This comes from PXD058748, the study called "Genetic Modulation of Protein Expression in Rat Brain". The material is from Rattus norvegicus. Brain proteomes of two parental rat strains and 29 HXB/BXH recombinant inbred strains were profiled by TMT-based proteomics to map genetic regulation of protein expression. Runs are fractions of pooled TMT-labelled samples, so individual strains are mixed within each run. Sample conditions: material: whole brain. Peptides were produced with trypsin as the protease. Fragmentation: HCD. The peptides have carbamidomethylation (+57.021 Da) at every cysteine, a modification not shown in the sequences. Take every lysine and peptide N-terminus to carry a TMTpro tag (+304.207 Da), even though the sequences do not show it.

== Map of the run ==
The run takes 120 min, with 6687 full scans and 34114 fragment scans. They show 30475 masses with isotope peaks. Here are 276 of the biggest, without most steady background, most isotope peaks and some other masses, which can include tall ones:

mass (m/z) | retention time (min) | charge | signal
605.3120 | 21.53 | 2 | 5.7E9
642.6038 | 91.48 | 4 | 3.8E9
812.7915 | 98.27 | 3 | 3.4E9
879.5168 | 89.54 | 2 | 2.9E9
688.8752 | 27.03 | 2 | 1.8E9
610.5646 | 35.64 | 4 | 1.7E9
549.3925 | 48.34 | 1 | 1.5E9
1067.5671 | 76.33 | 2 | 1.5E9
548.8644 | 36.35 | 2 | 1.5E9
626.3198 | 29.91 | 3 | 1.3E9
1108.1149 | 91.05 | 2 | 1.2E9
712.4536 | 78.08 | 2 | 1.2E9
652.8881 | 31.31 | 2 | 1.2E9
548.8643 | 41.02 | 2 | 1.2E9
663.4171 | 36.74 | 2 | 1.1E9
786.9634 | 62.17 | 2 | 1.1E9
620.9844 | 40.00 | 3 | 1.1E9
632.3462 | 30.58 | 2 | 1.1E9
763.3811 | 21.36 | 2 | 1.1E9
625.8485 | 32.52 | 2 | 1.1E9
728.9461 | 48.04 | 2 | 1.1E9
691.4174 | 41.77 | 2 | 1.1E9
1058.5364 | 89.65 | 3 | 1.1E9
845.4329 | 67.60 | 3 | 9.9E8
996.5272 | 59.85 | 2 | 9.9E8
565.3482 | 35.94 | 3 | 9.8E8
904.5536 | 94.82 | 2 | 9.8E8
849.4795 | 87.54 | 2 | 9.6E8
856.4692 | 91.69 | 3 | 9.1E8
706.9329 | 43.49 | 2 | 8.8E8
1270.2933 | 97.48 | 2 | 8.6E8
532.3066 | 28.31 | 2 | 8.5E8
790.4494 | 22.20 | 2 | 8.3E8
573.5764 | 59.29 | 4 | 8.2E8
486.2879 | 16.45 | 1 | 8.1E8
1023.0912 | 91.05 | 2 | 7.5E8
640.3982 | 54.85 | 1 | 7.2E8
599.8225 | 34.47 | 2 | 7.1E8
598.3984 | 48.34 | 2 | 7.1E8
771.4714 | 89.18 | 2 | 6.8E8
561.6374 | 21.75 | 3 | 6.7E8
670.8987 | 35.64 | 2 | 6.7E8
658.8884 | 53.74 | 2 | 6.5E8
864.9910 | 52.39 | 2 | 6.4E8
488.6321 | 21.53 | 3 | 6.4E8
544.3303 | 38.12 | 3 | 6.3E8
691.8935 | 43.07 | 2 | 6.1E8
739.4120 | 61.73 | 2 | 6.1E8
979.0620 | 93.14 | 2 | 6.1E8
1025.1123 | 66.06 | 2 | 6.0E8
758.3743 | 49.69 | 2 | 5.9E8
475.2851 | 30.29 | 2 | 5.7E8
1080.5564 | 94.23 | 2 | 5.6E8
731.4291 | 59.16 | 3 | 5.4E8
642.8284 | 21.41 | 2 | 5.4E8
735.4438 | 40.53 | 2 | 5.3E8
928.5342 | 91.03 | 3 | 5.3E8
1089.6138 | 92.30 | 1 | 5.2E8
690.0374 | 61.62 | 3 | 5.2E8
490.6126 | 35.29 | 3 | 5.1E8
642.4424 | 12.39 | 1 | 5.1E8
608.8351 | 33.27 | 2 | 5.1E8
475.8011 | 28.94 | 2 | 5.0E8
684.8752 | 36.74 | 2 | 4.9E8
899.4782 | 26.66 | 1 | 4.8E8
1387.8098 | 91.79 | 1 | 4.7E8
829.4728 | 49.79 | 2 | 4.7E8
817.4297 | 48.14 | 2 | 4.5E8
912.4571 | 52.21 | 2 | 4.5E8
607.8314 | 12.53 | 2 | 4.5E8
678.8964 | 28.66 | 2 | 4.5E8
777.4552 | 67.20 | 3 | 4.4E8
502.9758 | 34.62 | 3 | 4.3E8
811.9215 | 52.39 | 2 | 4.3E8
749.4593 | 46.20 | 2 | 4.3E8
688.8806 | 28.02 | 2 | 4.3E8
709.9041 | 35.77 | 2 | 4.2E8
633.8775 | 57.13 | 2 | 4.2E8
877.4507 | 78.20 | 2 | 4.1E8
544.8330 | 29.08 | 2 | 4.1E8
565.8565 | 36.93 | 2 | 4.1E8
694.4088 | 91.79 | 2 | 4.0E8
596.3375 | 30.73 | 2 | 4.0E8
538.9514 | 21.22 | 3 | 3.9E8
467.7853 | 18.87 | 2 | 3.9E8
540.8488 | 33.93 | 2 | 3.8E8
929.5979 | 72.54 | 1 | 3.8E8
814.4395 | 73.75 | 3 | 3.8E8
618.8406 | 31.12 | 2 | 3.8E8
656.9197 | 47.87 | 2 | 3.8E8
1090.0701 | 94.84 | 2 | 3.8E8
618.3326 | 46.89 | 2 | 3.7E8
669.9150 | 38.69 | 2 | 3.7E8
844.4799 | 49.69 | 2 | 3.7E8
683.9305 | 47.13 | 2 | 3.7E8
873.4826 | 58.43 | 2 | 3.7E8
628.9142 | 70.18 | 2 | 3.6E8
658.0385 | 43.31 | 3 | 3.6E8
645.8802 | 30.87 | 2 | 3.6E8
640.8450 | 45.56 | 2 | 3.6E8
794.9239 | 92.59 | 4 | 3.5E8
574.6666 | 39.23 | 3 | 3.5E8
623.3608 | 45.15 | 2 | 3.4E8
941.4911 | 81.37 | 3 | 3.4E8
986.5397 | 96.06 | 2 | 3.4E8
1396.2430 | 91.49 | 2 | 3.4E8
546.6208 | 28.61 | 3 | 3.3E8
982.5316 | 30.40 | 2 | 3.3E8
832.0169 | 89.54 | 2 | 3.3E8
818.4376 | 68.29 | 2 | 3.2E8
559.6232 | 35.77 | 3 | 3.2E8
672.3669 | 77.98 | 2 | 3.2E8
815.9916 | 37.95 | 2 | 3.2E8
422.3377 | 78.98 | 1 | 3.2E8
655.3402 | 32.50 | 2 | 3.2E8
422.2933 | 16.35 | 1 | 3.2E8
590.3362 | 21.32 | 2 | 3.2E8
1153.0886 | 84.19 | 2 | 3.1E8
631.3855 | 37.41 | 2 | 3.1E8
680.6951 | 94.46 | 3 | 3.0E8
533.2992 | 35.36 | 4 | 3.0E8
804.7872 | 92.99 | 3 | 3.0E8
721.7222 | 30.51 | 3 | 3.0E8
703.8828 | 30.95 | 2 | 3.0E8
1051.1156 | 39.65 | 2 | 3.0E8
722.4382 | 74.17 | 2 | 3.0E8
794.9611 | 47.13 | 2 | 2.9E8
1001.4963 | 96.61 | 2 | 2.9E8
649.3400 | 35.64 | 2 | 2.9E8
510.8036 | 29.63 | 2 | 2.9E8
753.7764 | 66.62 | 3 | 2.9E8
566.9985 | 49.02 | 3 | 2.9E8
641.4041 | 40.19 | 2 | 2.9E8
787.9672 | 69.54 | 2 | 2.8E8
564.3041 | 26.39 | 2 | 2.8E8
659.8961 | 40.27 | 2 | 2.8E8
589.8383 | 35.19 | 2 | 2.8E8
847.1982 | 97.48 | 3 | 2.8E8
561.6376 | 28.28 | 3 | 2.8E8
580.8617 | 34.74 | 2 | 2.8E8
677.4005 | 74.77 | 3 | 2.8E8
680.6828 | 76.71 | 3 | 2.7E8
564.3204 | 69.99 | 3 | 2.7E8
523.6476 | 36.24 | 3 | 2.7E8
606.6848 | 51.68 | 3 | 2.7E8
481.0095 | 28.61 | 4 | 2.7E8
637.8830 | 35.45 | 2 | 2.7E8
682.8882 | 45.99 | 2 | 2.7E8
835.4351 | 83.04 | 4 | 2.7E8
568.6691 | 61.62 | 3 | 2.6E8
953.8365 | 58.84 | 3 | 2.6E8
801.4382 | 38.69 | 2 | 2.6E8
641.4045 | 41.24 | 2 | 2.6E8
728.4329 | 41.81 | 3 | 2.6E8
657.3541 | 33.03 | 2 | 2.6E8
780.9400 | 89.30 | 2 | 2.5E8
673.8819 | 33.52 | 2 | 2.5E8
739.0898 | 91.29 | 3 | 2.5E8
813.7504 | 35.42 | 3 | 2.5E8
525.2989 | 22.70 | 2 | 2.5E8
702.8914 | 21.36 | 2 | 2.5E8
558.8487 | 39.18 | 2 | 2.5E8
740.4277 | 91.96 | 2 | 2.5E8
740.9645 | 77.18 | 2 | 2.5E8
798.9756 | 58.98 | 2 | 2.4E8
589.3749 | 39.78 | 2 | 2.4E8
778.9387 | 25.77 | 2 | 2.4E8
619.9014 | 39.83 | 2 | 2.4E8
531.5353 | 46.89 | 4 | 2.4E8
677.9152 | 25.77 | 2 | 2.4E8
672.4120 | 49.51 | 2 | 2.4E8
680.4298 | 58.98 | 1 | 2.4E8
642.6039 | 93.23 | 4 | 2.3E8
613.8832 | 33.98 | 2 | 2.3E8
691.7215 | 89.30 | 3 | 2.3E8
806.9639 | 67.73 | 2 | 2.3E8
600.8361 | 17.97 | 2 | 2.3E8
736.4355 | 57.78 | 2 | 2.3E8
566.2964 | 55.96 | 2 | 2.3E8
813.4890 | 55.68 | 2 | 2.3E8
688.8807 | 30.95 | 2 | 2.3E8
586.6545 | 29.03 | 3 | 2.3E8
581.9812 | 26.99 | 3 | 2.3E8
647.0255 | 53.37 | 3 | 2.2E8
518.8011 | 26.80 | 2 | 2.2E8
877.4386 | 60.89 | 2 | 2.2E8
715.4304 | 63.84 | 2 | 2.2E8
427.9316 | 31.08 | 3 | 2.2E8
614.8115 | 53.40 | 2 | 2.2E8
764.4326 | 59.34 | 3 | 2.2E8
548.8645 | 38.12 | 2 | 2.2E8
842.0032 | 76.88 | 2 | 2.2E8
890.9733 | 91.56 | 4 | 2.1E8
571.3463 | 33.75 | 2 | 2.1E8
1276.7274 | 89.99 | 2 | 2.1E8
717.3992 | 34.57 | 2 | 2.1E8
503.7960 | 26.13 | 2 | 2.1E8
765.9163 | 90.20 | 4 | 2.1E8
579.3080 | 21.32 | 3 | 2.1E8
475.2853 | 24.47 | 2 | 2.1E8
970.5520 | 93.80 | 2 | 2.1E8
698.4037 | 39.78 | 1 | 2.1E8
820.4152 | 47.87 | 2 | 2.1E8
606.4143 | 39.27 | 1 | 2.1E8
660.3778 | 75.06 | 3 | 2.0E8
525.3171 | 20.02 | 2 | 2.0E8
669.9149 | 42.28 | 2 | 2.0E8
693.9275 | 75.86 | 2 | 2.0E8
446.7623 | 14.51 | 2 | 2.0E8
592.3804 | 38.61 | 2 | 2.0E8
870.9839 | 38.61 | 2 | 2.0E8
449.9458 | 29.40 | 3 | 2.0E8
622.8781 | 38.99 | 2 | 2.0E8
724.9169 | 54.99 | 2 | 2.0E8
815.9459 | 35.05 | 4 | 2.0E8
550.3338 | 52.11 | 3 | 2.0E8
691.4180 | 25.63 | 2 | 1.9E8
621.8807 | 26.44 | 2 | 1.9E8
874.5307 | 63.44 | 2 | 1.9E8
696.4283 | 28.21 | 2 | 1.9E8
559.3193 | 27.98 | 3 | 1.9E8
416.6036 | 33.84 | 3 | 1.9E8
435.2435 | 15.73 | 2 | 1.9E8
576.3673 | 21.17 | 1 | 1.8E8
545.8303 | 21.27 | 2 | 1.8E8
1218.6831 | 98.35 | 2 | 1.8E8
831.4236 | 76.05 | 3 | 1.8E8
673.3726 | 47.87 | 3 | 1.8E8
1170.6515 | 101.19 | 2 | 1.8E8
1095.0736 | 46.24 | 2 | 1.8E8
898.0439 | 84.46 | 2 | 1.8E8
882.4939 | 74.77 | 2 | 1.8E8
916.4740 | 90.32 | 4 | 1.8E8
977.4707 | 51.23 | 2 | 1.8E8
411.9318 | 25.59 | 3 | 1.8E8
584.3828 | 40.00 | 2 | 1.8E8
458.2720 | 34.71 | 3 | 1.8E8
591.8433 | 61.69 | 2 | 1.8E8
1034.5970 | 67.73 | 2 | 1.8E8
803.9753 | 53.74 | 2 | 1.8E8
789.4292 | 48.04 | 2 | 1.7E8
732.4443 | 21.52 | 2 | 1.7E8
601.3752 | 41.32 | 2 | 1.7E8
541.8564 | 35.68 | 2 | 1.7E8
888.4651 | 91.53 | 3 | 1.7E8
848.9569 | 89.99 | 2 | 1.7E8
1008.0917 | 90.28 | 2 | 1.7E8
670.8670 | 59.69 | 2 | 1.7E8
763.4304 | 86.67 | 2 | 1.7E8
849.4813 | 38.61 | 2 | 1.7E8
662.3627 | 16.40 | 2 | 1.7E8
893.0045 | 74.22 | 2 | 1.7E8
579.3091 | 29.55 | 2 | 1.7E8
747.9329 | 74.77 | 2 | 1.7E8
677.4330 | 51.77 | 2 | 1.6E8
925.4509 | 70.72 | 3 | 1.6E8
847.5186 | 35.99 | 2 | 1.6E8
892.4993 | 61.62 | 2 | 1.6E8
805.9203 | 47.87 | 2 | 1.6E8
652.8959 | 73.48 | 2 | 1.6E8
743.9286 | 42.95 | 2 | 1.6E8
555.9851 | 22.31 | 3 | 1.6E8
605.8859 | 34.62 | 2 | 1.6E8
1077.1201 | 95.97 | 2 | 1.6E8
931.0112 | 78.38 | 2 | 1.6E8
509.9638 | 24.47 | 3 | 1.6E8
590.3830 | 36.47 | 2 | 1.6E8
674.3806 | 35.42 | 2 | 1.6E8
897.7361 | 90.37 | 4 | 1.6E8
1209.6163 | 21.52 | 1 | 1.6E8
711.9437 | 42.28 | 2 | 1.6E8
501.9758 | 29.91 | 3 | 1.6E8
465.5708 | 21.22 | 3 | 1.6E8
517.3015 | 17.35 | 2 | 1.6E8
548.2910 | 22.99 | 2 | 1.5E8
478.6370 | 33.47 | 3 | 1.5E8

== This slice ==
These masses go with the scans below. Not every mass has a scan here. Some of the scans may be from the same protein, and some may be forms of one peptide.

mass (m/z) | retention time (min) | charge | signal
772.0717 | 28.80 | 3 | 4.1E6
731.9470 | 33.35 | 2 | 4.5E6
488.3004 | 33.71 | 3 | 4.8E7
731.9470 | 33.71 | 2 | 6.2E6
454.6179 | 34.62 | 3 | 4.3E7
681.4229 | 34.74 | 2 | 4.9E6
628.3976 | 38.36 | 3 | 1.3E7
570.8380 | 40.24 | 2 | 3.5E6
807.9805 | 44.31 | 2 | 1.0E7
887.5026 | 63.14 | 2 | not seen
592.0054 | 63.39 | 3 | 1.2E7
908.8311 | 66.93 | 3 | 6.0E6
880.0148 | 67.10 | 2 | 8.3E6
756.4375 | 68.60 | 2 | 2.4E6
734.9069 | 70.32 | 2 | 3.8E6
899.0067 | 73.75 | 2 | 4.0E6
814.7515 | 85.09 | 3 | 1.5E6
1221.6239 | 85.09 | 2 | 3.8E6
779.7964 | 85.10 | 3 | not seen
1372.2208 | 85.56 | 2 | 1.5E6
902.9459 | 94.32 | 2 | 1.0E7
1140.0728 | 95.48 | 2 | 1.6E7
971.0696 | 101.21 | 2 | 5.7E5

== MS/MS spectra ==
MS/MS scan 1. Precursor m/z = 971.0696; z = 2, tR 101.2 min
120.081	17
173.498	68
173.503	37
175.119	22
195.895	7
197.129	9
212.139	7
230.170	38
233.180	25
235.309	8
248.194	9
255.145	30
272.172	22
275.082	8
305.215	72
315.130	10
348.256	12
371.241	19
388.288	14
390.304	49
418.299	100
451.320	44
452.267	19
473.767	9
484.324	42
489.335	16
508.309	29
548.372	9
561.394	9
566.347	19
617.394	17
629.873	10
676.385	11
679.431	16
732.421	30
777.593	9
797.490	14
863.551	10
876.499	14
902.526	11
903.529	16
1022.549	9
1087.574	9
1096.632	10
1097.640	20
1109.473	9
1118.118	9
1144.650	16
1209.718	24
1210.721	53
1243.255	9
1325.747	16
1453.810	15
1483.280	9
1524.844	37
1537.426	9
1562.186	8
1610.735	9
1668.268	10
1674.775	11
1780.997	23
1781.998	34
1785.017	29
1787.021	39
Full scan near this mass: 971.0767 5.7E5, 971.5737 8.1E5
Top candidate: IAQDLGLELAELVPR (0.99)
Labelled peaks: {"418.299": "b1", "305.215": "cleaved tag", "390.304": "a1", "484.324": "y4", "255.145": "y2-NH3", "732.421": "b4", "1209.718": "y11", "175.119": "y1", "272.172": "y2", "371.241": "y3", "617.394": "b3", "489.335": "b2", "1144.650": "b8", "797.490": "y7", "902.526": "b6", "1096.632": "y10", "315.130": "int(AQD)"}

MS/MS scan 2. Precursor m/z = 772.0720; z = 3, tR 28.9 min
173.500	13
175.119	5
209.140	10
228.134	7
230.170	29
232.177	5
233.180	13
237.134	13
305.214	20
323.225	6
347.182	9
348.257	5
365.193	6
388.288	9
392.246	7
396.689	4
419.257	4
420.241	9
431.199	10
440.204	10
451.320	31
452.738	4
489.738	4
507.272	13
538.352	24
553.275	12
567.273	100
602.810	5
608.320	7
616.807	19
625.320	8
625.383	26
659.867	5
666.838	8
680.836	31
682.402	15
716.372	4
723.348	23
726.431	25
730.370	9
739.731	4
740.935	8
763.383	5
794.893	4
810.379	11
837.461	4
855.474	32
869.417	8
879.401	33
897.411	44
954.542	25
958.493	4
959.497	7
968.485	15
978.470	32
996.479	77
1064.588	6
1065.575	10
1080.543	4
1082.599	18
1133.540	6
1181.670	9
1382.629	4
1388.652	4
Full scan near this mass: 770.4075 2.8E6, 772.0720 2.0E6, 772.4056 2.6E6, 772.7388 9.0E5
Top candidate: SDTDSSVHVQVETSSK (0.99)
Labelled peaks: {"567.273": "b8++", "996.479": "b7", "897.411": "b6", "879.401": "b6-H2O", "978.470": "b7-H2O", "855.474": "y5", "451.320": "y1", "680.836": "b10++", "625.383": "y3", "954.542": "y6", "726.431": "y4", "538.352": "y2", "723.348": "b4", "305.214": "cleaved tag", "616.807": "b9++", "1082.599": "y7", "968.485": "a7", "237.134": "int(VH)", "507.272": "b2", "810.379": "b5", "209.140": "int(VH-CO)", "1065.575": "y7-NH3", "730.370": "b11++", "1181.670": "y8", "869.417": "a6", "608.320": "b3", "228.134": "int(VQ)", "392.246": "b1", "1064.588": "y7-H2O", "365.193": "int(HVQ)", "1133.540": "b8", "659.867": "y9++", "837.461": "y5-H2O", "794.893": "b12++"}

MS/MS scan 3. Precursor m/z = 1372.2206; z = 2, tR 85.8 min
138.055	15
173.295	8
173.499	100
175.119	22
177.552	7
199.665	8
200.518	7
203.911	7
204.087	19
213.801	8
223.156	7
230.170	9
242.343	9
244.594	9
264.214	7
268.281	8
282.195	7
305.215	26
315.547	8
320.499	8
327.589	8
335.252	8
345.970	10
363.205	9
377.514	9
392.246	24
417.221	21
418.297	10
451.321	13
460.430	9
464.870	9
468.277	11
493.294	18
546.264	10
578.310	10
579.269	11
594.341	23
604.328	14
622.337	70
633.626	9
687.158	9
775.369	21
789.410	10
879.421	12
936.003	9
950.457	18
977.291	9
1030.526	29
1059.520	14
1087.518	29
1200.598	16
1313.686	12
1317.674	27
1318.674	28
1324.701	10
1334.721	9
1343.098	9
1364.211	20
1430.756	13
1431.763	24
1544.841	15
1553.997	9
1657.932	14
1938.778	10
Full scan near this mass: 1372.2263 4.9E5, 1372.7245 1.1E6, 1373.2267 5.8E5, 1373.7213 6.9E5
Top candidate: STEPCAHLLISSIGVVGTAEQNR (0.99)
Labelled peaks: {"622.337": "b3", "1030.526": "y10", "1087.518": "b7", "1318.674": "y13 iso1", "1317.674": "y13", "305.215": "cleaved tag", "392.246": "b1", "594.341": "a3", "175.119": "y1", "775.369": "y7", "417.221": "y3", "493.294": "b2", "950.457": "b6", "1200.598": "b8", "604.328": "b3-H2O", "1059.520": "a7", "1430.756": "y14", "879.421": "b5", "1313.686": "b9", "579.269": "int(PCAHL)", "546.264": "y4"}

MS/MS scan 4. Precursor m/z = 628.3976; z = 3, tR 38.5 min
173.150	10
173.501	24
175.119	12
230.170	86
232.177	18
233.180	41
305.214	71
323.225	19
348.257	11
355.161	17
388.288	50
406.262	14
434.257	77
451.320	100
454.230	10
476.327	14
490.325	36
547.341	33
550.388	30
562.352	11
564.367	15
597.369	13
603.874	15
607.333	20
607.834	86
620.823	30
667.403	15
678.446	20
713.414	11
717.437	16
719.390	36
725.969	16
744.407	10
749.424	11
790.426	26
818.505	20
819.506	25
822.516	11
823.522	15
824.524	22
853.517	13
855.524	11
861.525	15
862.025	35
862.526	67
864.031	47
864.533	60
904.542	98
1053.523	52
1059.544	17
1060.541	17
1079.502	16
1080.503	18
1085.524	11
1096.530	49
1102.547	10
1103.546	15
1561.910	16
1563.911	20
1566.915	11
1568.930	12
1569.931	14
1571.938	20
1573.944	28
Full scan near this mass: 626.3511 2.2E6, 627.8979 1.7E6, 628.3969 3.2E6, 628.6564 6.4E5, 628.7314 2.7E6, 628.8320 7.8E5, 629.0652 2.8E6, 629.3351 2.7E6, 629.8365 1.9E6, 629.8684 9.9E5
Top candidate: ELKPEQVK (0.99)
Labelled peaks: {"451.320": "y1", "904.542": "y5", "434.257": "b1", "305.214": "cleaved tag", "490.325": "b3++", "547.341": "b2", "550.388": "y2", "678.446": "y3", "355.161": "int(PEQ)", "667.403": "b6++", "406.262": "a1", "454.230": "int(PEQV)"}

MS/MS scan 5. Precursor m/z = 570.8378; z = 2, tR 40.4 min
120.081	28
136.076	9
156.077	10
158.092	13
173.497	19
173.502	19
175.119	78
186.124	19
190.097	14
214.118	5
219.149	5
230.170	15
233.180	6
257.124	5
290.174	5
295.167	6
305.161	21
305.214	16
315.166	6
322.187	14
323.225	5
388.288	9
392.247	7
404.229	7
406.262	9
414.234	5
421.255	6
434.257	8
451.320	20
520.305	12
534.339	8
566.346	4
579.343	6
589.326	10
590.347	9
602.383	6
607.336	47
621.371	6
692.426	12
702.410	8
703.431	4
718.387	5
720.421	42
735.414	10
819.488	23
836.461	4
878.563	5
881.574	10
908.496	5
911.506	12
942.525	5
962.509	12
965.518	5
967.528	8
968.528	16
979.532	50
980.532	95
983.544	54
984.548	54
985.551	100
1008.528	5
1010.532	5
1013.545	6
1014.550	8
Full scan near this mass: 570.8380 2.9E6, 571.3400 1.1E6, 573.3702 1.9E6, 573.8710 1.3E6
Top candidate: TNSLVFR (0.99)
Labelled peaks: {"175.119": "y1", "607.336": "b3", "720.421": "b4", "120.081": "immonium F", "819.488": "b5", "305.161": "y2-NH3", "305.214": "cleaved tag", "322.187": "y2", "158.092": "y1-NH3", "520.305": "b2", "692.426": "a4", "589.326": "b3-H2O", "735.414": "y6", "406.262": "b1", "534.339": "y4", "702.410": "b4-H2O", "404.229": "y3-NH3", "315.166": "int(NSL)", "621.371": "y5", "421.255": "y3", "579.343": "a3", "718.387": "y6-NH3", "414.234": "int(NSLV)"}

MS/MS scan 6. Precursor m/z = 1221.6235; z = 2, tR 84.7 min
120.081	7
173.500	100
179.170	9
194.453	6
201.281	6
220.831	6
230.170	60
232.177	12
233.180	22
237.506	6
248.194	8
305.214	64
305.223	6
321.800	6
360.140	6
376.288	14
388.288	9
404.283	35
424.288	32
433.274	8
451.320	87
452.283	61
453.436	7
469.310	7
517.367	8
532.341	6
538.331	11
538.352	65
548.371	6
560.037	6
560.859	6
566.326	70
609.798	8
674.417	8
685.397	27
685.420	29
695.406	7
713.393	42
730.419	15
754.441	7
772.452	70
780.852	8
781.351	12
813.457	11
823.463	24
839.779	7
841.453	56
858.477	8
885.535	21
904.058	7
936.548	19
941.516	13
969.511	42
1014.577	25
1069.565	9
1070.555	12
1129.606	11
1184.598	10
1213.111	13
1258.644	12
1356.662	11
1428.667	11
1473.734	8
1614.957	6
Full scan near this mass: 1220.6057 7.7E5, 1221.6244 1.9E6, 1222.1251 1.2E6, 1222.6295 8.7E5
Top candidate: FNFQQTNEDELSFSK (0.99)
Labelled peaks: {"451.320": "y1", "772.452": "y4", "566.326": "b2", "538.352": "y2", "305.214": "cleaved tag", "452.283": "b1", "841.453": "b4", "969.511": "b5", "713.393": "b3", "424.288": "a1", "685.420": "y3", "685.397": "a3", "1014.577": "y6", "885.535": "y5", "941.516": "a5", "1213.111": "precursor-NH3++", "1070.555": "b6", "1258.644": "y8", "813.457": "a4", "538.331": "a2", "1129.606": "y7", "1428.667": "b9", "1184.598": "b7", "1473.734": "y10", "754.441": "y4-H2O", "120.081": "immonium F"}

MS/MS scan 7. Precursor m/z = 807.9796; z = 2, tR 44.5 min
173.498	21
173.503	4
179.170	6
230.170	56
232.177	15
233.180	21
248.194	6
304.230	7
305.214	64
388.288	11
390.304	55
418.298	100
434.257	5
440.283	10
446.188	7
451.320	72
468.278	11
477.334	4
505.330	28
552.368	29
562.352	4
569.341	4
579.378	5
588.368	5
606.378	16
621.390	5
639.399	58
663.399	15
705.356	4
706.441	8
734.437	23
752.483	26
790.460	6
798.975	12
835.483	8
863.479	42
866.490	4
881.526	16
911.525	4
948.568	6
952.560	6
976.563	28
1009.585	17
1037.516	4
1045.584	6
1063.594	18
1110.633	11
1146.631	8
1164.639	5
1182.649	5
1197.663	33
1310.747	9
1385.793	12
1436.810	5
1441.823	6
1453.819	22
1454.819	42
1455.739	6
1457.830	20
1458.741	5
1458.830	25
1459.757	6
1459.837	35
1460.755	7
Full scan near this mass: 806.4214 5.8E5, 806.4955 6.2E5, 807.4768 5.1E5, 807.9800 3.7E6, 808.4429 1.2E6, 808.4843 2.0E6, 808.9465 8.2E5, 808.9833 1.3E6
Top candidate: ISTGAELSTK (0.99)
Labelled peaks: {"418.298": "b1", "451.320": "y1", "305.214": "cleaved tag", "639.399": "y3", "390.304": "a1", "863.479": "b6", "1197.663": "y9", "552.368": "y2", "976.563": "b7", "505.330": "b2", "752.483": "y4", "734.437": "b5", "1063.594": "b8", "1009.585": "y7", "606.378": "b3", "881.526": "y5", "663.399": "b4", "798.975": "precursor-H2O++", "1110.633": "y8", "706.441": "a5", "1146.631": "b9-H2O", "835.483": "a6", "948.568": "a7", "952.560": "y6", "1045.584": "b8-H2O", "588.368": "b3-H2O", "1164.639": "b9", "621.390": "y3-H2O", "477.334": "a2"}

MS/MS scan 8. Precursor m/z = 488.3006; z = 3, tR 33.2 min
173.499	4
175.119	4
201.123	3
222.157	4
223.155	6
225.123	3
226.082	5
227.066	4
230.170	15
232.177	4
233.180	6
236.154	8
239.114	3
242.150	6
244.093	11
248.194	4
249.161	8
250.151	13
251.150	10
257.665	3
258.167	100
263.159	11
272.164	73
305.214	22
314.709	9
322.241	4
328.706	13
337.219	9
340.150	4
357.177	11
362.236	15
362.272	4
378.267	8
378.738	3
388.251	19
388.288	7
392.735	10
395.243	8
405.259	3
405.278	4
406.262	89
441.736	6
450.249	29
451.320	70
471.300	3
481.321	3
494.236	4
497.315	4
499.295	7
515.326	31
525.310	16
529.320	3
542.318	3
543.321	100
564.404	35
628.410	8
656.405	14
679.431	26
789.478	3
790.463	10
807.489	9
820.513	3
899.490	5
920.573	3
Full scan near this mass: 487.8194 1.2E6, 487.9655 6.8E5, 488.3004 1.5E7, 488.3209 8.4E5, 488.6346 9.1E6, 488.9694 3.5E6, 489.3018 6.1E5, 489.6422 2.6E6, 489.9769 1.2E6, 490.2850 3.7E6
Top candidate: THLQDLK (0.99)
Labelled peaks: {"543.321": "b2", "406.262": "b1", "272.164": "b2++", "451.320": "y1", "564.404": "y2", "515.326": "a2", "450.249": "b5++", "679.431": "y3", "305.214": "cleaved tag", "525.310": "b2-H2O", "656.405": "b3", "328.706": "b3++", "244.093": "int(QD)", "263.159": "b2-H2O++", "357.177": "int(LQD)", "392.735": "b4++", "790.463": "y4-NH3", "251.150": "int(HL)", "807.489": "y4", "378.267": "a1", "395.243": "y4-H2O++", "628.410": "a3", "242.150": "int(LQ)", "441.736": "b5-NH3++", "223.155": "int(HL-CO)", "899.490": "b5", "494.236": "int(HLQD)", "920.573": "y5", "789.478": "y4-H2O", "529.320": "y6++"}

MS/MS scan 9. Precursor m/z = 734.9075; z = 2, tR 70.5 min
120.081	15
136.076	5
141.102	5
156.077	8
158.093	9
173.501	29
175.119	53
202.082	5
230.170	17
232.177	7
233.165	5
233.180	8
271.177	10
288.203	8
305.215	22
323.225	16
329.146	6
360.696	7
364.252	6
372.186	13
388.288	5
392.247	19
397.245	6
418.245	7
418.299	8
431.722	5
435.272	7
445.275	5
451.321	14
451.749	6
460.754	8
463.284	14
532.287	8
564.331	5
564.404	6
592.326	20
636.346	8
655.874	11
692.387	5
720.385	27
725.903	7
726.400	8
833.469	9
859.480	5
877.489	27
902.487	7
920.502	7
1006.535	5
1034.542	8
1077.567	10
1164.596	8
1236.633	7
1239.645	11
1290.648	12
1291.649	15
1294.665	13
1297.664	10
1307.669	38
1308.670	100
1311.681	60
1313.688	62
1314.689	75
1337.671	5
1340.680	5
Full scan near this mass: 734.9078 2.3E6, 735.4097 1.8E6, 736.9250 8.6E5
Top candidate: SAEQLSNFLR (0.99)
Labelled peaks: {"175.119": "y1", "720.385": "b4", "877.489": "y7", "305.215": "cleaved tag", "592.326": "b3", "392.247": "b1", "120.081": "immonium F", "463.284": "b2", "1077.567": "y9", "271.177": "y2-NH3", "158.093": "y1-NH3", "833.469": "b5", "1034.542": "b7", "1164.596": "b8-NH3", "532.287": "y4-NH3", "288.203": "y2", "636.346": "y5", "726.400": "precursor-NH3++", "418.245": "y3-NH3", "435.272": "y3", "902.487": "b6-H2O", "920.502": "b6", "725.903": "precursor-H2O++", "364.252": "a1", "329.146": "int(AEQ)", "564.331": "a3", "445.275": "b2-H2O", "859.480": "y7-H2O", "692.387": "a4", "1006.535": "y8"}

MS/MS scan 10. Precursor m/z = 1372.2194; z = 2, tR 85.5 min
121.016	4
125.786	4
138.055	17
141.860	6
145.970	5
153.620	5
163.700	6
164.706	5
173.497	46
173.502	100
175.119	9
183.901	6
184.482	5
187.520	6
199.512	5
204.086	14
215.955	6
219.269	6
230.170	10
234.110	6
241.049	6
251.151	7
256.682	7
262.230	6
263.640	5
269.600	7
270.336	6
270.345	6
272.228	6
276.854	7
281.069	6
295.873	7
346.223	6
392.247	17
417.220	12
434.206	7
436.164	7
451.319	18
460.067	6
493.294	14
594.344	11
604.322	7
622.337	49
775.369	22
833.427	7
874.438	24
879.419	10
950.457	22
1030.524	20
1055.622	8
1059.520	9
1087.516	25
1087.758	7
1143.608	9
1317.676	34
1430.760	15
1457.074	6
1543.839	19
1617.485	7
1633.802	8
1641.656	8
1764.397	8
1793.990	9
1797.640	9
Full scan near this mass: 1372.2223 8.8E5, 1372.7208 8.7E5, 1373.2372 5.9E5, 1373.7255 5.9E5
Same precursor as scan 3 and at about the same time. Shared peaks include scan 3's b6, b7, y1, y3, y7, y10, y13 and y14.
Top candidate: STEPCAHLLISSIGVVGTAEQNR (0.99)
Labelled peaks: {"622.337": "b3", "1317.676": "y13", "1087.516": "b7", "874.438": "y8", "775.369": "y7", "950.457": "b6", "1030.524": "y10", "1543.839": "y15", "392.247": "b1", "1430.760": "y14", "493.294": "b2", "417.220": "y3", "594.344": "a3", "879.419": "b5", "1793.990": "y17", "175.119": "y1", "1143.608": "y11", "1059.520": "a7", "251.151": "int(HL)", "604.322": "b3-H2O"}

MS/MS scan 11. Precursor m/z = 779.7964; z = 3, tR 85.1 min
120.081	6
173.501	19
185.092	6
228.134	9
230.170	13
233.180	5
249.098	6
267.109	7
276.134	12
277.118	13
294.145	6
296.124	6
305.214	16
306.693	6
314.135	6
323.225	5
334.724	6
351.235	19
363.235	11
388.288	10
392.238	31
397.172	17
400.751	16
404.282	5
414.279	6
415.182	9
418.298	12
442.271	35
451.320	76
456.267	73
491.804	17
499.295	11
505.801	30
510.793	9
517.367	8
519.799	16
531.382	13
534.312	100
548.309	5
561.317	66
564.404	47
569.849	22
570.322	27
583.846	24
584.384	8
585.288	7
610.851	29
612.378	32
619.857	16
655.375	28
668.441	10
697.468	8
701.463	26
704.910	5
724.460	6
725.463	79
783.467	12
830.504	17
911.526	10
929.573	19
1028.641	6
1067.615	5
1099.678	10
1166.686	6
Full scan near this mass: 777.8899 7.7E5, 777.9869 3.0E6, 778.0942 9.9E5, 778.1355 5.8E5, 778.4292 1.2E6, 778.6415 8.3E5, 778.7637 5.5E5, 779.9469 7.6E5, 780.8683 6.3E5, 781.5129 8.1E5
Top candidate: HGLLPSETVAVVEHIK (0.99)
Labelled peaks: {"725.463": "b4", "451.320": "y1", "561.317": "b8-H2O++", "564.404": "y2", "442.271": "b1", "612.378": "b3", "610.851": "b9-H2O++", "655.375": "b10++", "570.322": "b8++", "701.463": "y3", "351.235": "y3++", "929.573": "y5", "830.504": "y4", "519.799": "b7++", "619.857": "b9++", "305.214": "cleaved tag", "499.295": "b2", "363.235": "b4++", "1099.678": "y7", "510.793": "b7-H2O++", "415.182": "int(PSET)", "697.468": "a4", "584.384": "a3", "585.288": "int(PSETVA)", "267.109": "int(EH)", "1028.641": "y6", "414.279": "a1", "306.693": "b3++", "314.135": "int(PSE)", "249.098": "int(EH-H2O)", "296.124": "int(PSE-H2O)", "185.092": "int(PS)", "704.910": "b11++"}

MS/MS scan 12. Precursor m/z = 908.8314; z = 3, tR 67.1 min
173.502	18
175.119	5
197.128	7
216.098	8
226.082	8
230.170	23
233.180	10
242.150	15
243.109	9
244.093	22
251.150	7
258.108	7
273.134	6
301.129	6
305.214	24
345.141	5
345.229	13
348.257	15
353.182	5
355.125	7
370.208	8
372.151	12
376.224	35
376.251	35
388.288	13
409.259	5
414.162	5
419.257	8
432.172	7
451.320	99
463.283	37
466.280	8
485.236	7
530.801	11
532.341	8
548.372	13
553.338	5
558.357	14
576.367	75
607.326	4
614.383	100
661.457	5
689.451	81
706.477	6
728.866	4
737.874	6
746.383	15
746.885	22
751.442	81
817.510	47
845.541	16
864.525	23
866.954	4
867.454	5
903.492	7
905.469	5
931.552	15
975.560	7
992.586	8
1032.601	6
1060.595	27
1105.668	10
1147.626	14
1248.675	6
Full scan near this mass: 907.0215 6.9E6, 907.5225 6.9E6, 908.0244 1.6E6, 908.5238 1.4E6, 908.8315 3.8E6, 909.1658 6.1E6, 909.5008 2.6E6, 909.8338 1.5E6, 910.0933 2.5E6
Top candidate: ASLLQNESTNEQLQIHYK (0.99)
Labelled peaks: {"614.383": "y2", "451.320": "y1", "689.451": "b4", "751.442": "y3", "576.367": "b3", "817.510": "b5", "463.283": "b2", "376.251": "b1", "376.224": "y3++", "1060.595": "b7", "305.214": "cleaved tag", "864.525": "y4", "244.093": "int(NE)", "348.257": "a1", "242.150": "int(LQ)", "931.552": "b6", "1147.626": "b8", "558.357": "b3-H2O", "548.372": "a3", "372.151": "int(QNE)", "1105.668": "y6", "243.109": "int(QN)", "992.586": "y5", "226.082": "int(NE-H2O)", "370.208": "int(QLQ)", "216.098": "int(TN)", "975.560": "y5-NH3", "251.150": "int(IH)", "258.108": "int(EQ)", "485.236": "int(LQNE)", "432.172": "int(NEST)", "1248.675": "b9", "273.134": "int(HY-CO)", "1032.601": "a7", "301.129": "int(HY)", "661.457": "a4", "345.141": "int(TNE)", "553.338": "y6++"}

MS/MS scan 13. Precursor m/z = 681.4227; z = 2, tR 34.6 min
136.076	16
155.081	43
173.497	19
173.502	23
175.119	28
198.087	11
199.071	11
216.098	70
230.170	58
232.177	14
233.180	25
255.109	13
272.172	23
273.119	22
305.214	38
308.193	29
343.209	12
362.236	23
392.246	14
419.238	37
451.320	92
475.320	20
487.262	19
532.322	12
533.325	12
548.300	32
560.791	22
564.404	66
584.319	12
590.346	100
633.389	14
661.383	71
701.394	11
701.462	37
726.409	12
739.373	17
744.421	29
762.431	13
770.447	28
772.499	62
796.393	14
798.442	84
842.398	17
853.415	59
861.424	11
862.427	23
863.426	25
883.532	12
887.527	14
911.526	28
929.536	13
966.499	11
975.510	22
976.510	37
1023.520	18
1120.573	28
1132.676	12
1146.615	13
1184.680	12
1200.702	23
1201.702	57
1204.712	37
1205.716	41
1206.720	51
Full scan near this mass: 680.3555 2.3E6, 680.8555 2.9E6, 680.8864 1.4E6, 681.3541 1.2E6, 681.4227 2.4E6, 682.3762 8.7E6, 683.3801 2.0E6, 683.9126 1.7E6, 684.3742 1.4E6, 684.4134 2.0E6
Top candidate: GLDAHLK (0.98)
Labelled peaks: {"590.346": "b3", "451.320": "y1", "798.442": "b5", "661.383": "b4", "564.404": "y2", "772.499": "y4", "305.214": "cleaved tag", "701.462": "y3", "911.526": "b6", "770.447": "a5", "362.236": "b1", "475.320": "b2", "633.389": "a4", "887.527": "y5", "883.532": "a6"}

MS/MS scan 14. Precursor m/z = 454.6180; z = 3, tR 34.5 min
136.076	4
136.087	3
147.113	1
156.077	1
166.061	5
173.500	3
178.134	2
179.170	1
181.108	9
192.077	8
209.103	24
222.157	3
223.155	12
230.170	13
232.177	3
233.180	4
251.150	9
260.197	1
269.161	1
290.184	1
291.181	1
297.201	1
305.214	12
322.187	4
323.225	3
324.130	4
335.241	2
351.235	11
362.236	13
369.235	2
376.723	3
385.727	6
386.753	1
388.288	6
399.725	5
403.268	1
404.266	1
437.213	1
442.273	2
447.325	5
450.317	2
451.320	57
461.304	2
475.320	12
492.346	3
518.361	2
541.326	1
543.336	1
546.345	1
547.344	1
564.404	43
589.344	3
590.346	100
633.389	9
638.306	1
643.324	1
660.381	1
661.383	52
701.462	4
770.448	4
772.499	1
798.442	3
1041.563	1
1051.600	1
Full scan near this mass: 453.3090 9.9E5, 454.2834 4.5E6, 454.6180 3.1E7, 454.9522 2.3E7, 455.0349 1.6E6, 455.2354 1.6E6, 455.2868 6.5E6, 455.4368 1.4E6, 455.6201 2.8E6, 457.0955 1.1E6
Same neutral mass as scan 13, at another charge and at about the same time. Shared peaks include scan 13's b2, b3, b4, b5, y1, y2, y3 and y4.
Top candidate: GLDAHLK (0.99)
Labelled peaks: {"590.346": "b3", "451.320": "y1", "661.383": "b4", "564.404": "y2", "209.103": "int(AH)", "362.236": "b1", "305.214": "cleaved tag", "223.155": "int(HL-CO)", "475.320": "b2", "351.235": "y3++", "251.150": "int(HL)", "181.108": "int(AH-CO)", "633.389": "a4", "399.725": "b5++", "447.325": "a2", "322.187": "int(AHL)", "701.462": "y3", "324.130": "int(DAH)", "770.448": "a5", "798.442": "b5", "437.213": "int(LDAH)", "386.753": "y4++", "772.499": "y4"}

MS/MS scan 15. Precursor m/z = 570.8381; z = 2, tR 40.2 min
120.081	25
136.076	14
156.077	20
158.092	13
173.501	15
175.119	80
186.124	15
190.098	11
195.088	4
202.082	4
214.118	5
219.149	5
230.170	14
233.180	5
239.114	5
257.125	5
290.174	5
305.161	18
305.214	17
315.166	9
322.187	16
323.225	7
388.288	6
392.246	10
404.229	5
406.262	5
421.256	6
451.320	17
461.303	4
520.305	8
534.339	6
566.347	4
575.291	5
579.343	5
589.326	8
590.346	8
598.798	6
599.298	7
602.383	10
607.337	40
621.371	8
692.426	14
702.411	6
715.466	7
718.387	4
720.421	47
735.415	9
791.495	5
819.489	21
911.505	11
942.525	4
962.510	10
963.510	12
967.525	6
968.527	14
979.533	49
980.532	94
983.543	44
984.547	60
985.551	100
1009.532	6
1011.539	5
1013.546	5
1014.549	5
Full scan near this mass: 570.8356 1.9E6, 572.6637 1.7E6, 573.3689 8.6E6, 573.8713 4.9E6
Same precursor as scan 5 and at about the same time. Shared peaks include that scan's b4, b5, y1, y2, y3, y4, y5 and y6.
Top candidate: TNSLVFR (0.99)
Labelled peaks: {"175.119": "y1", "720.421": "b4", "607.337": "b3", "120.081": "immonium F", "819.489": "b5", "305.161": "y2-NH3", "305.214": "cleaved tag", "322.187": "y2", "692.426": "a4", "158.092": "y1-NH3", "735.415": "y6", "315.166": "int(NSL)", "520.305": "b2", "589.326": "b3-H2O", "621.371": "y5", "534.339": "y4", "421.256": "y3", "702.411": "b4-H2O", "406.262": "b1", "404.229": "y3-NH3", "579.343": "a3", "791.495": "a5", "718.387": "y6-NH3"}

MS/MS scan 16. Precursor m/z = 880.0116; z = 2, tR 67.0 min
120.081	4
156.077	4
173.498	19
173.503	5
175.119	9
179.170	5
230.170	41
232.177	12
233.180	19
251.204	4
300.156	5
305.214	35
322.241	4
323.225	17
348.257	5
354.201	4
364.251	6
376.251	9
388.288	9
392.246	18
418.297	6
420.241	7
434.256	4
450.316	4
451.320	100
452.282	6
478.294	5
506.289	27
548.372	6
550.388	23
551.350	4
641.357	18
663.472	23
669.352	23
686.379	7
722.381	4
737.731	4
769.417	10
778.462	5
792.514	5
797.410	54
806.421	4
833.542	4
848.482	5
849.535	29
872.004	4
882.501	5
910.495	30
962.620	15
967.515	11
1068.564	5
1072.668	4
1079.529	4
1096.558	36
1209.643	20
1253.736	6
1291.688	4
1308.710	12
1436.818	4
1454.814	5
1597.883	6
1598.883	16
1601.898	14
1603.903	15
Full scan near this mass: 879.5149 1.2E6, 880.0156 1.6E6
Top candidate: SNYQLGELVK (0.99)
Labelled peaks: {"451.320": "y1", "797.410": "b4", "1096.558": "b7", "305.214": "cleaved tag", "910.495": "b5", "849.535": "y5", "506.289": "b2", "663.472": "y3", "669.352": "b3", "550.388": "y2", "1209.643": "b8", "641.357": "a3", "392.246": "b1", "962.620": "y6", "1308.710": "b9", "967.515": "b6", "769.417": "a4", "364.251": "a1", "1253.736": "y8", "478.294": "a2", "300.156": "int(LGE)", "882.501": "a5", "1068.564": "a7", "792.514": "y4", "1072.668": "y7-H2O", "1079.529": "b7-NH3", "1291.688": "b9-NH3"}

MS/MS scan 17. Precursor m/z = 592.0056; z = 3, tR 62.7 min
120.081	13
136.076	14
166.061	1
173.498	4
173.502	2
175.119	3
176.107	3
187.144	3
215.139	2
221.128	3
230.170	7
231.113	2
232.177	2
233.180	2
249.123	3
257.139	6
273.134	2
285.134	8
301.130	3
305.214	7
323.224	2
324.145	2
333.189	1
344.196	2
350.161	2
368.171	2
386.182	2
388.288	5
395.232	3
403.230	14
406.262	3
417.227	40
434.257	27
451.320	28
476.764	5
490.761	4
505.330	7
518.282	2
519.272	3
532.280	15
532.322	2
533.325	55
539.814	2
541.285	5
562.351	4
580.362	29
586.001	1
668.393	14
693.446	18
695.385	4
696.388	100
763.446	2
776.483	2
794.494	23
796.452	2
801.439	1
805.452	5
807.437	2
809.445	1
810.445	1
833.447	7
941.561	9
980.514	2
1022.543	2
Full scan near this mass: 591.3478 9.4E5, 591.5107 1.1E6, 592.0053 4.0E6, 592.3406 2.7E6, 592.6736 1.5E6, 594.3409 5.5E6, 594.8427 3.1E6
Top candidate: EVYHFTLEK (0.99)
Labelled peaks: {"696.388": "b3", "533.325": "b2", "417.227": "b4++", "580.362": "y2", "451.320": "y1", "434.257": "b1", "794.494": "y4", "693.446": "y3", "532.280": "b6-H2O++", "668.393": "a3", "136.076": "immonium Y", "120.081": "immonium F", "941.561": "y5", "285.134": "int(HF)", "833.447": "b4", "305.214": "cleaved tag", "505.330": "a2", "257.139": "int(HF-CO)", "541.285": "b6++", "805.452": "a4", "490.761": "b5++", "562.351": "y2-H2O", "301.130": "int(YH)", "406.262": "a1", "221.128": "int(FT-CO)", "187.144": "int(TL-CO)", "249.123": "int(FT)", "273.134": "int(YH-CO)", "776.483": "y4-H2O", "215.139": "int(TL)", "231.113": "int(FT-H2O)", "368.171": "int(HFT-H2O)", "386.182": "int(HFT)", "980.514": "b5", "539.814": "y6++", "586.001": "precursor-H2O+++"}

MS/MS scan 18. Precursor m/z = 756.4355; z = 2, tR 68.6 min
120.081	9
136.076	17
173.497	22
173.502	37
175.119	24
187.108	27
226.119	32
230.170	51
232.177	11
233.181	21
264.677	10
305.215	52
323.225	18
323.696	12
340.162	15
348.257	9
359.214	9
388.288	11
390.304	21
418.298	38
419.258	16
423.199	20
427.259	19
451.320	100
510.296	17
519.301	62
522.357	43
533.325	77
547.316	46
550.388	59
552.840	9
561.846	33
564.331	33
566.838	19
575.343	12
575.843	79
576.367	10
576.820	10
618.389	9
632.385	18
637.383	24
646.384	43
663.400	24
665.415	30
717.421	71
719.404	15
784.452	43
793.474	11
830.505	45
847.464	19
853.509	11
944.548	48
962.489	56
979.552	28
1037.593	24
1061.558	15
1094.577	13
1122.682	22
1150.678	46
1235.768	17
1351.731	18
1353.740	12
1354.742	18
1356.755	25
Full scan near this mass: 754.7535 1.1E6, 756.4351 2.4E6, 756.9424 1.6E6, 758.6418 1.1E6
Top candidate: LDWQDVK (0.99)
Labelled peaks: {"451.320": "y1", "533.325": "b2", "550.388": "y2", "962.489": "b5", "305.215": "cleaved tag", "418.298": "b1", "665.415": "y3", "979.552": "y5", "390.304": "a1", "847.464": "b4", "719.404": "b3", "1061.558": "b6", "1094.577": "y6", "793.474": "y4"}

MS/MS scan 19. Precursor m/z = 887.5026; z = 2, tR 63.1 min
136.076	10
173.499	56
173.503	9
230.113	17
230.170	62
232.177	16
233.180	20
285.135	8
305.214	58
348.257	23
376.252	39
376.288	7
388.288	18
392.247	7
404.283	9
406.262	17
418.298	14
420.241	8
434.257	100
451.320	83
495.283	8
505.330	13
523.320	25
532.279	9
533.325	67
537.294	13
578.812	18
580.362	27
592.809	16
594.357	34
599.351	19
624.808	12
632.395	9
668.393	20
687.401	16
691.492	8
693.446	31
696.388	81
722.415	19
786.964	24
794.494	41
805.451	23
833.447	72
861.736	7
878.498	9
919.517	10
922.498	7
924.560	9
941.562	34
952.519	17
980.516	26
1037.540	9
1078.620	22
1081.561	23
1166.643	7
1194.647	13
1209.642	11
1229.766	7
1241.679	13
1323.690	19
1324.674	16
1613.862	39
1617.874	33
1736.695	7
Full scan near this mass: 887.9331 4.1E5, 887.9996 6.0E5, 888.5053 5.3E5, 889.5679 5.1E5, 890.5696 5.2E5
Same neutral mass as scan 17, in a different charge state and at about the same time. Shared peaks include scan 17's b3, b4, b5, y1, y2, y3, y4 and y5.
Top candidate: EVYHFTLEK (0.99)
Labelled peaks: {"434.257": "b1", "451.320": "y1", "696.388": "b3", "833.447": "b4", "533.325": "b2", "305.214": "cleaved tag", "794.494": "y4", "941.562": "y5", "693.446": "y3", "580.362": "y2", "980.516": "b5", "1081.561": "b6", "805.451": "a4", "1078.620": "y6", "668.393": "a3", "1323.690": "b8", "952.519": "a5", "406.262": "a1", "505.330": "a2", "1194.647": "b7", "1241.679": "y7", "136.076": "immonium Y", "532.279": "b6-H2O++", "878.498": "precursor-H2O++", "285.135": "int(HF)"}

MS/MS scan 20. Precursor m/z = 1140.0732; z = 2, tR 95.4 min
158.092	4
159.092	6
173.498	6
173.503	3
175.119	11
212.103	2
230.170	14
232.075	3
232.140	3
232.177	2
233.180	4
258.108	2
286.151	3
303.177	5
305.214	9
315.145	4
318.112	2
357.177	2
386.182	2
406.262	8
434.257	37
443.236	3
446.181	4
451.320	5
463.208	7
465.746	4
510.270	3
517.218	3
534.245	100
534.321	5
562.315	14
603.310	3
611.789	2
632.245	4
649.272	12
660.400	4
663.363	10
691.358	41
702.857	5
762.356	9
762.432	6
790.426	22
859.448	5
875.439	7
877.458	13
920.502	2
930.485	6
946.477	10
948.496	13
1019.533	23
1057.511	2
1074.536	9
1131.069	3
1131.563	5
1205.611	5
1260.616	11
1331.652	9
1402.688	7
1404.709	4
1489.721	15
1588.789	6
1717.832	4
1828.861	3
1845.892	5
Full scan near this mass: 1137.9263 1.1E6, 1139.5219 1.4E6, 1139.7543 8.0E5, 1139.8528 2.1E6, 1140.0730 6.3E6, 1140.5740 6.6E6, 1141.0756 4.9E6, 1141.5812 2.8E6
Top candidate: EQEVSAAWQALLDACAGR (0.99)
Labelled peaks: {"534.245": "y5", "691.358": "b3", "434.257": "b1", "1019.533": "b7", "790.426": "b4", "1489.721": "y14", "562.315": "b2", "877.458": "b5", "948.496": "b6", "649.272": "y6", "1260.616": "y11", "175.119": "y1", "663.363": "a3", "946.477": "y9", "762.356": "y7", "1331.652": "y12", "1074.536": "y10", "305.214": "cleaved tag", "406.262": "a1", "875.439": "y8", "463.208": "y4", "1402.688": "y13", "930.485": "b6-H2O", "762.432": "a4", "159.092": "immonium W", "1588.789": "y15", "303.177": "y3", "1131.563": "precursor-NH3++", "859.448": "b5-H2O", "1205.611": "b8", "1845.892": "y17", "534.321": "a2", "446.181": "y4-NH3", "158.092": "y1-NH3", "1404.709": "b10", "1717.832": "y16", "632.245": "y6-NH3", "315.145": "int(WQ)", "232.140": "y2", "517.218": "y5-NH3", "1131.069": "precursor-H2O++", "232.075": "int(AC)", "1828.861": "y17-NH3", "286.151": "y3-NH3", "920.502": "a6", "258.108": "int(QE)", "386.182": "int(AWQ)", "1057.511": "y10-NH3", "357.177": "int(QEV)"}

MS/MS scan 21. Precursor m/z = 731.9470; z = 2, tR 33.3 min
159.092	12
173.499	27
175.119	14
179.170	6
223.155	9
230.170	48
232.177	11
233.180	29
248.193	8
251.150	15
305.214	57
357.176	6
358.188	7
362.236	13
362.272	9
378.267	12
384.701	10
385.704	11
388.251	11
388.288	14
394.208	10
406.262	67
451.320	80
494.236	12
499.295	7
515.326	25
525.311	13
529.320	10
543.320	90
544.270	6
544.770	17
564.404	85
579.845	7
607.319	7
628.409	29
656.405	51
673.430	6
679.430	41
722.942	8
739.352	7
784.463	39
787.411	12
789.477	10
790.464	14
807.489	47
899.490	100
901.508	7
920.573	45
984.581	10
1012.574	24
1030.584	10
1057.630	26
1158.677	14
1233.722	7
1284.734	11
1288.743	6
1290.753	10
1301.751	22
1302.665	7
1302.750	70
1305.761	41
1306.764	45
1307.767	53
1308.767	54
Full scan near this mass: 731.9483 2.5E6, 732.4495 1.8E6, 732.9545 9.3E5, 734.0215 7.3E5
The same neutral mass as scan 8, in a different charge state and at about the same time. Shared peaks include that scan's b3, b5, y1, y2, y3, y4, y5 and y6++.
Top candidate: THLQDLK (0.99)
Labelled peaks: {"899.490": "b5", "543.320": "b2", "564.404": "y2", "451.320": "y1", "406.262": "b1", "305.214": "cleaved tag", "656.405": "b3", "807.489": "y4", "920.573": "y5", "679.430": "y3", "784.463": "b4", "628.409": "a3", "1057.630": "y6", "515.326": "a2", "1012.574": "b6", "251.150": "int(HL)", "790.464": "y4-NH3", "525.311": "b2-H2O", "378.267": "a1", "494.236": "int(HLQD)", "529.320": "y6++", "984.581": "a6", "789.477": "y4-H2O", "223.155": "int(HL-CO)", "722.942": "precursor-H2O++", "357.176": "int(LQD)"}

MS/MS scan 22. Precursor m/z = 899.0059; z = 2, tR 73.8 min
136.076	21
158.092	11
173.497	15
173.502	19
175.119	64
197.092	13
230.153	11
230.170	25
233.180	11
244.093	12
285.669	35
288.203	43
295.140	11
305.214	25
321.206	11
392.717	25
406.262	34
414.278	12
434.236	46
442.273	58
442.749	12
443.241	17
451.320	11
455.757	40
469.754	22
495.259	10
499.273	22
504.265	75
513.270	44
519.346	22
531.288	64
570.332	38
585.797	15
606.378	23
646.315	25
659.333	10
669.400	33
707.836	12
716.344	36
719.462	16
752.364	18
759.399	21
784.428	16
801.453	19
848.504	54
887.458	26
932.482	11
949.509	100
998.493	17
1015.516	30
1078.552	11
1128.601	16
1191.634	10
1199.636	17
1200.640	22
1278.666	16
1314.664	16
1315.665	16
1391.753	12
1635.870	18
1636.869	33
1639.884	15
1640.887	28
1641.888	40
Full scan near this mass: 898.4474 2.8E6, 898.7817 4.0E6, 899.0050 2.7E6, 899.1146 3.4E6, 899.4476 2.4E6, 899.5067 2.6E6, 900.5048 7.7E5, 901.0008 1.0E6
Top candidate: TLSLEPGASLYVSR (0.90)
Labelled peaks: {"949.509": "y9", "175.119": "y1", "848.504": "b5", "406.262": "b1", "305.214": "cleaved tag", "606.378": "b3", "519.346": "b2", "136.076": "immonium Y", "719.462": "b4", "1278.666": "y12", "1391.753": "y13", "1078.552": "y10", "158.092": "y1-NH3", "932.482": "y9-NH3", "1191.634": "y11"}

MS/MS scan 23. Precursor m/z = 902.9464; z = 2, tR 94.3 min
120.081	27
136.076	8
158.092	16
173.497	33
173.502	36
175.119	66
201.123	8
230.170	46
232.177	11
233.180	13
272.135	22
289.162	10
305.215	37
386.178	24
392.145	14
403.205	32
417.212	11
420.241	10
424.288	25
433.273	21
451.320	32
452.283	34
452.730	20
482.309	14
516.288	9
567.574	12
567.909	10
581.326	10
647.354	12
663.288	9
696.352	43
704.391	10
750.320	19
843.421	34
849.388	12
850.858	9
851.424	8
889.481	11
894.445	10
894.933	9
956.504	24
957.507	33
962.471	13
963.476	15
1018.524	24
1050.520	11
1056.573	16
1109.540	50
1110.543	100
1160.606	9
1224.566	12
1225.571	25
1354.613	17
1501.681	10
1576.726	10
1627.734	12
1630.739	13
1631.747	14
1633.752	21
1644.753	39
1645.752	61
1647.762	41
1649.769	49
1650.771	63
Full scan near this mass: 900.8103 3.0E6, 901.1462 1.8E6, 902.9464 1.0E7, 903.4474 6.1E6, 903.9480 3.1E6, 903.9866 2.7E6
Top candidate: FEDFLVSMENNR (0.99)
Labelled peaks: {"175.119": "y1", "1109.540": "y9", "696.352": "b3", "305.215": "cleaved tag", "452.283": "b1", "843.421": "b4", "403.205": "y3", "120.081": "immonium F", "424.288": "a1", "386.178": "y3-NH3", "956.504": "b5", "272.135": "y2-NH3", "750.320": "y6", "158.092": "y1-NH3", "963.476": "y8 iso1", "392.145": "int(EDF)", "962.471": "y8", "849.388": "y7", "1224.566": "y10", "289.162": "y2", "581.326": "b2", "663.288": "y5"}

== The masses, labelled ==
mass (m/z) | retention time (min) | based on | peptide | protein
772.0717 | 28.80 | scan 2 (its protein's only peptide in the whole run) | SDTDSSVHVQVETSSK | Tenm4 (rests on one peptide)
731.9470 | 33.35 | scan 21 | THLQDLK | Septin3 (or a close relative)
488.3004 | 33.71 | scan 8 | THLQDLK | Septin3 (or a close relative)
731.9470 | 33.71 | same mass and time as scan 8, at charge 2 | THLQDLK | Septin3 (or a close relative)
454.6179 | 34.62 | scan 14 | GLDAHLK | Spectrin beta chain (A6HCB4)
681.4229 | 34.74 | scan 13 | GLDAHLK | Spectrin beta chain (A6HCB4)
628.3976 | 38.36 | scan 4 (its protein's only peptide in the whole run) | ELKPEQVK | Spast (rests on one peptide)
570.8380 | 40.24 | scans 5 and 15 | TNSLVFR | Fry
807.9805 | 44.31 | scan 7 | ISTGAELSTK | Map7d1
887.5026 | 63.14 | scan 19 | EVYHFTLEK | Cops4
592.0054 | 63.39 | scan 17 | EVYHFTLEK | Cops4
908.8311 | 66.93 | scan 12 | ASLLQNESTNEQLQIHYK | Cops4
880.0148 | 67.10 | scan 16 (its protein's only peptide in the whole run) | SNYQLGELVK | Xpo7 (rests on one peptide)
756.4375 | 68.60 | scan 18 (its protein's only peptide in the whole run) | LDWQDVK | Mrps5 (rests on one peptide)
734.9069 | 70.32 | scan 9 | SAEQLSNFLR | Fry
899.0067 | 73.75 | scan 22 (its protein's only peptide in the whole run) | TLSLEPGASLYVSR | Snx16 (rests on one peptide)
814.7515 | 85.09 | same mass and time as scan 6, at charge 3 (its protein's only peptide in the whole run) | FNFQQTNEDELSFSK | Arhgef7 (rests on one peptide)
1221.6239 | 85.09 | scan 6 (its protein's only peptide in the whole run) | FNFQQTNEDELSFSK | Arhgef7 (rests on one peptide)
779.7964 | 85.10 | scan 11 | HGLLPSETVAVVEHIK | Plpbp
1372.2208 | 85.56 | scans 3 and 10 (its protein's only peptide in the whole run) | STEPCAHLLISSIGVVGTAEQNR | Ddt (rests on one peptide)
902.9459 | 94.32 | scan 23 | FEDFLVSMENNR | Spectrin beta chain (A6HCB4)
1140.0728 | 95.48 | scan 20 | EQEVSAAWQALLDACAGR | Spectrin beta chain (A6HCB4)
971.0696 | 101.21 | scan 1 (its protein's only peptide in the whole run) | IAQDLGLELAELVPR | Pcdha4 (rests on one peptide)

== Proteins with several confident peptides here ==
- Scans 5, 9 and 15: 2 peptides of FRY microtubule binding protein (Fry, A0A096MKB4). These scans cover residues 1037-1043 and 1866-1875 of its 3056 residues.
- Scans 12, 17 and 19: 2 peptides of COP9 signalosome complex subunit 4 (Cops4, Q68FS2). These scans cover residues 83-91 and 171-188 of its 406 residues.
- Scans 13, 14, 20 and 23: 3 peptides of Spectrin beta chain (LOC314251, A6HCB4). These scans cover residues 688-694, 1210-1221 and 1888-1905 of its 2347 residues.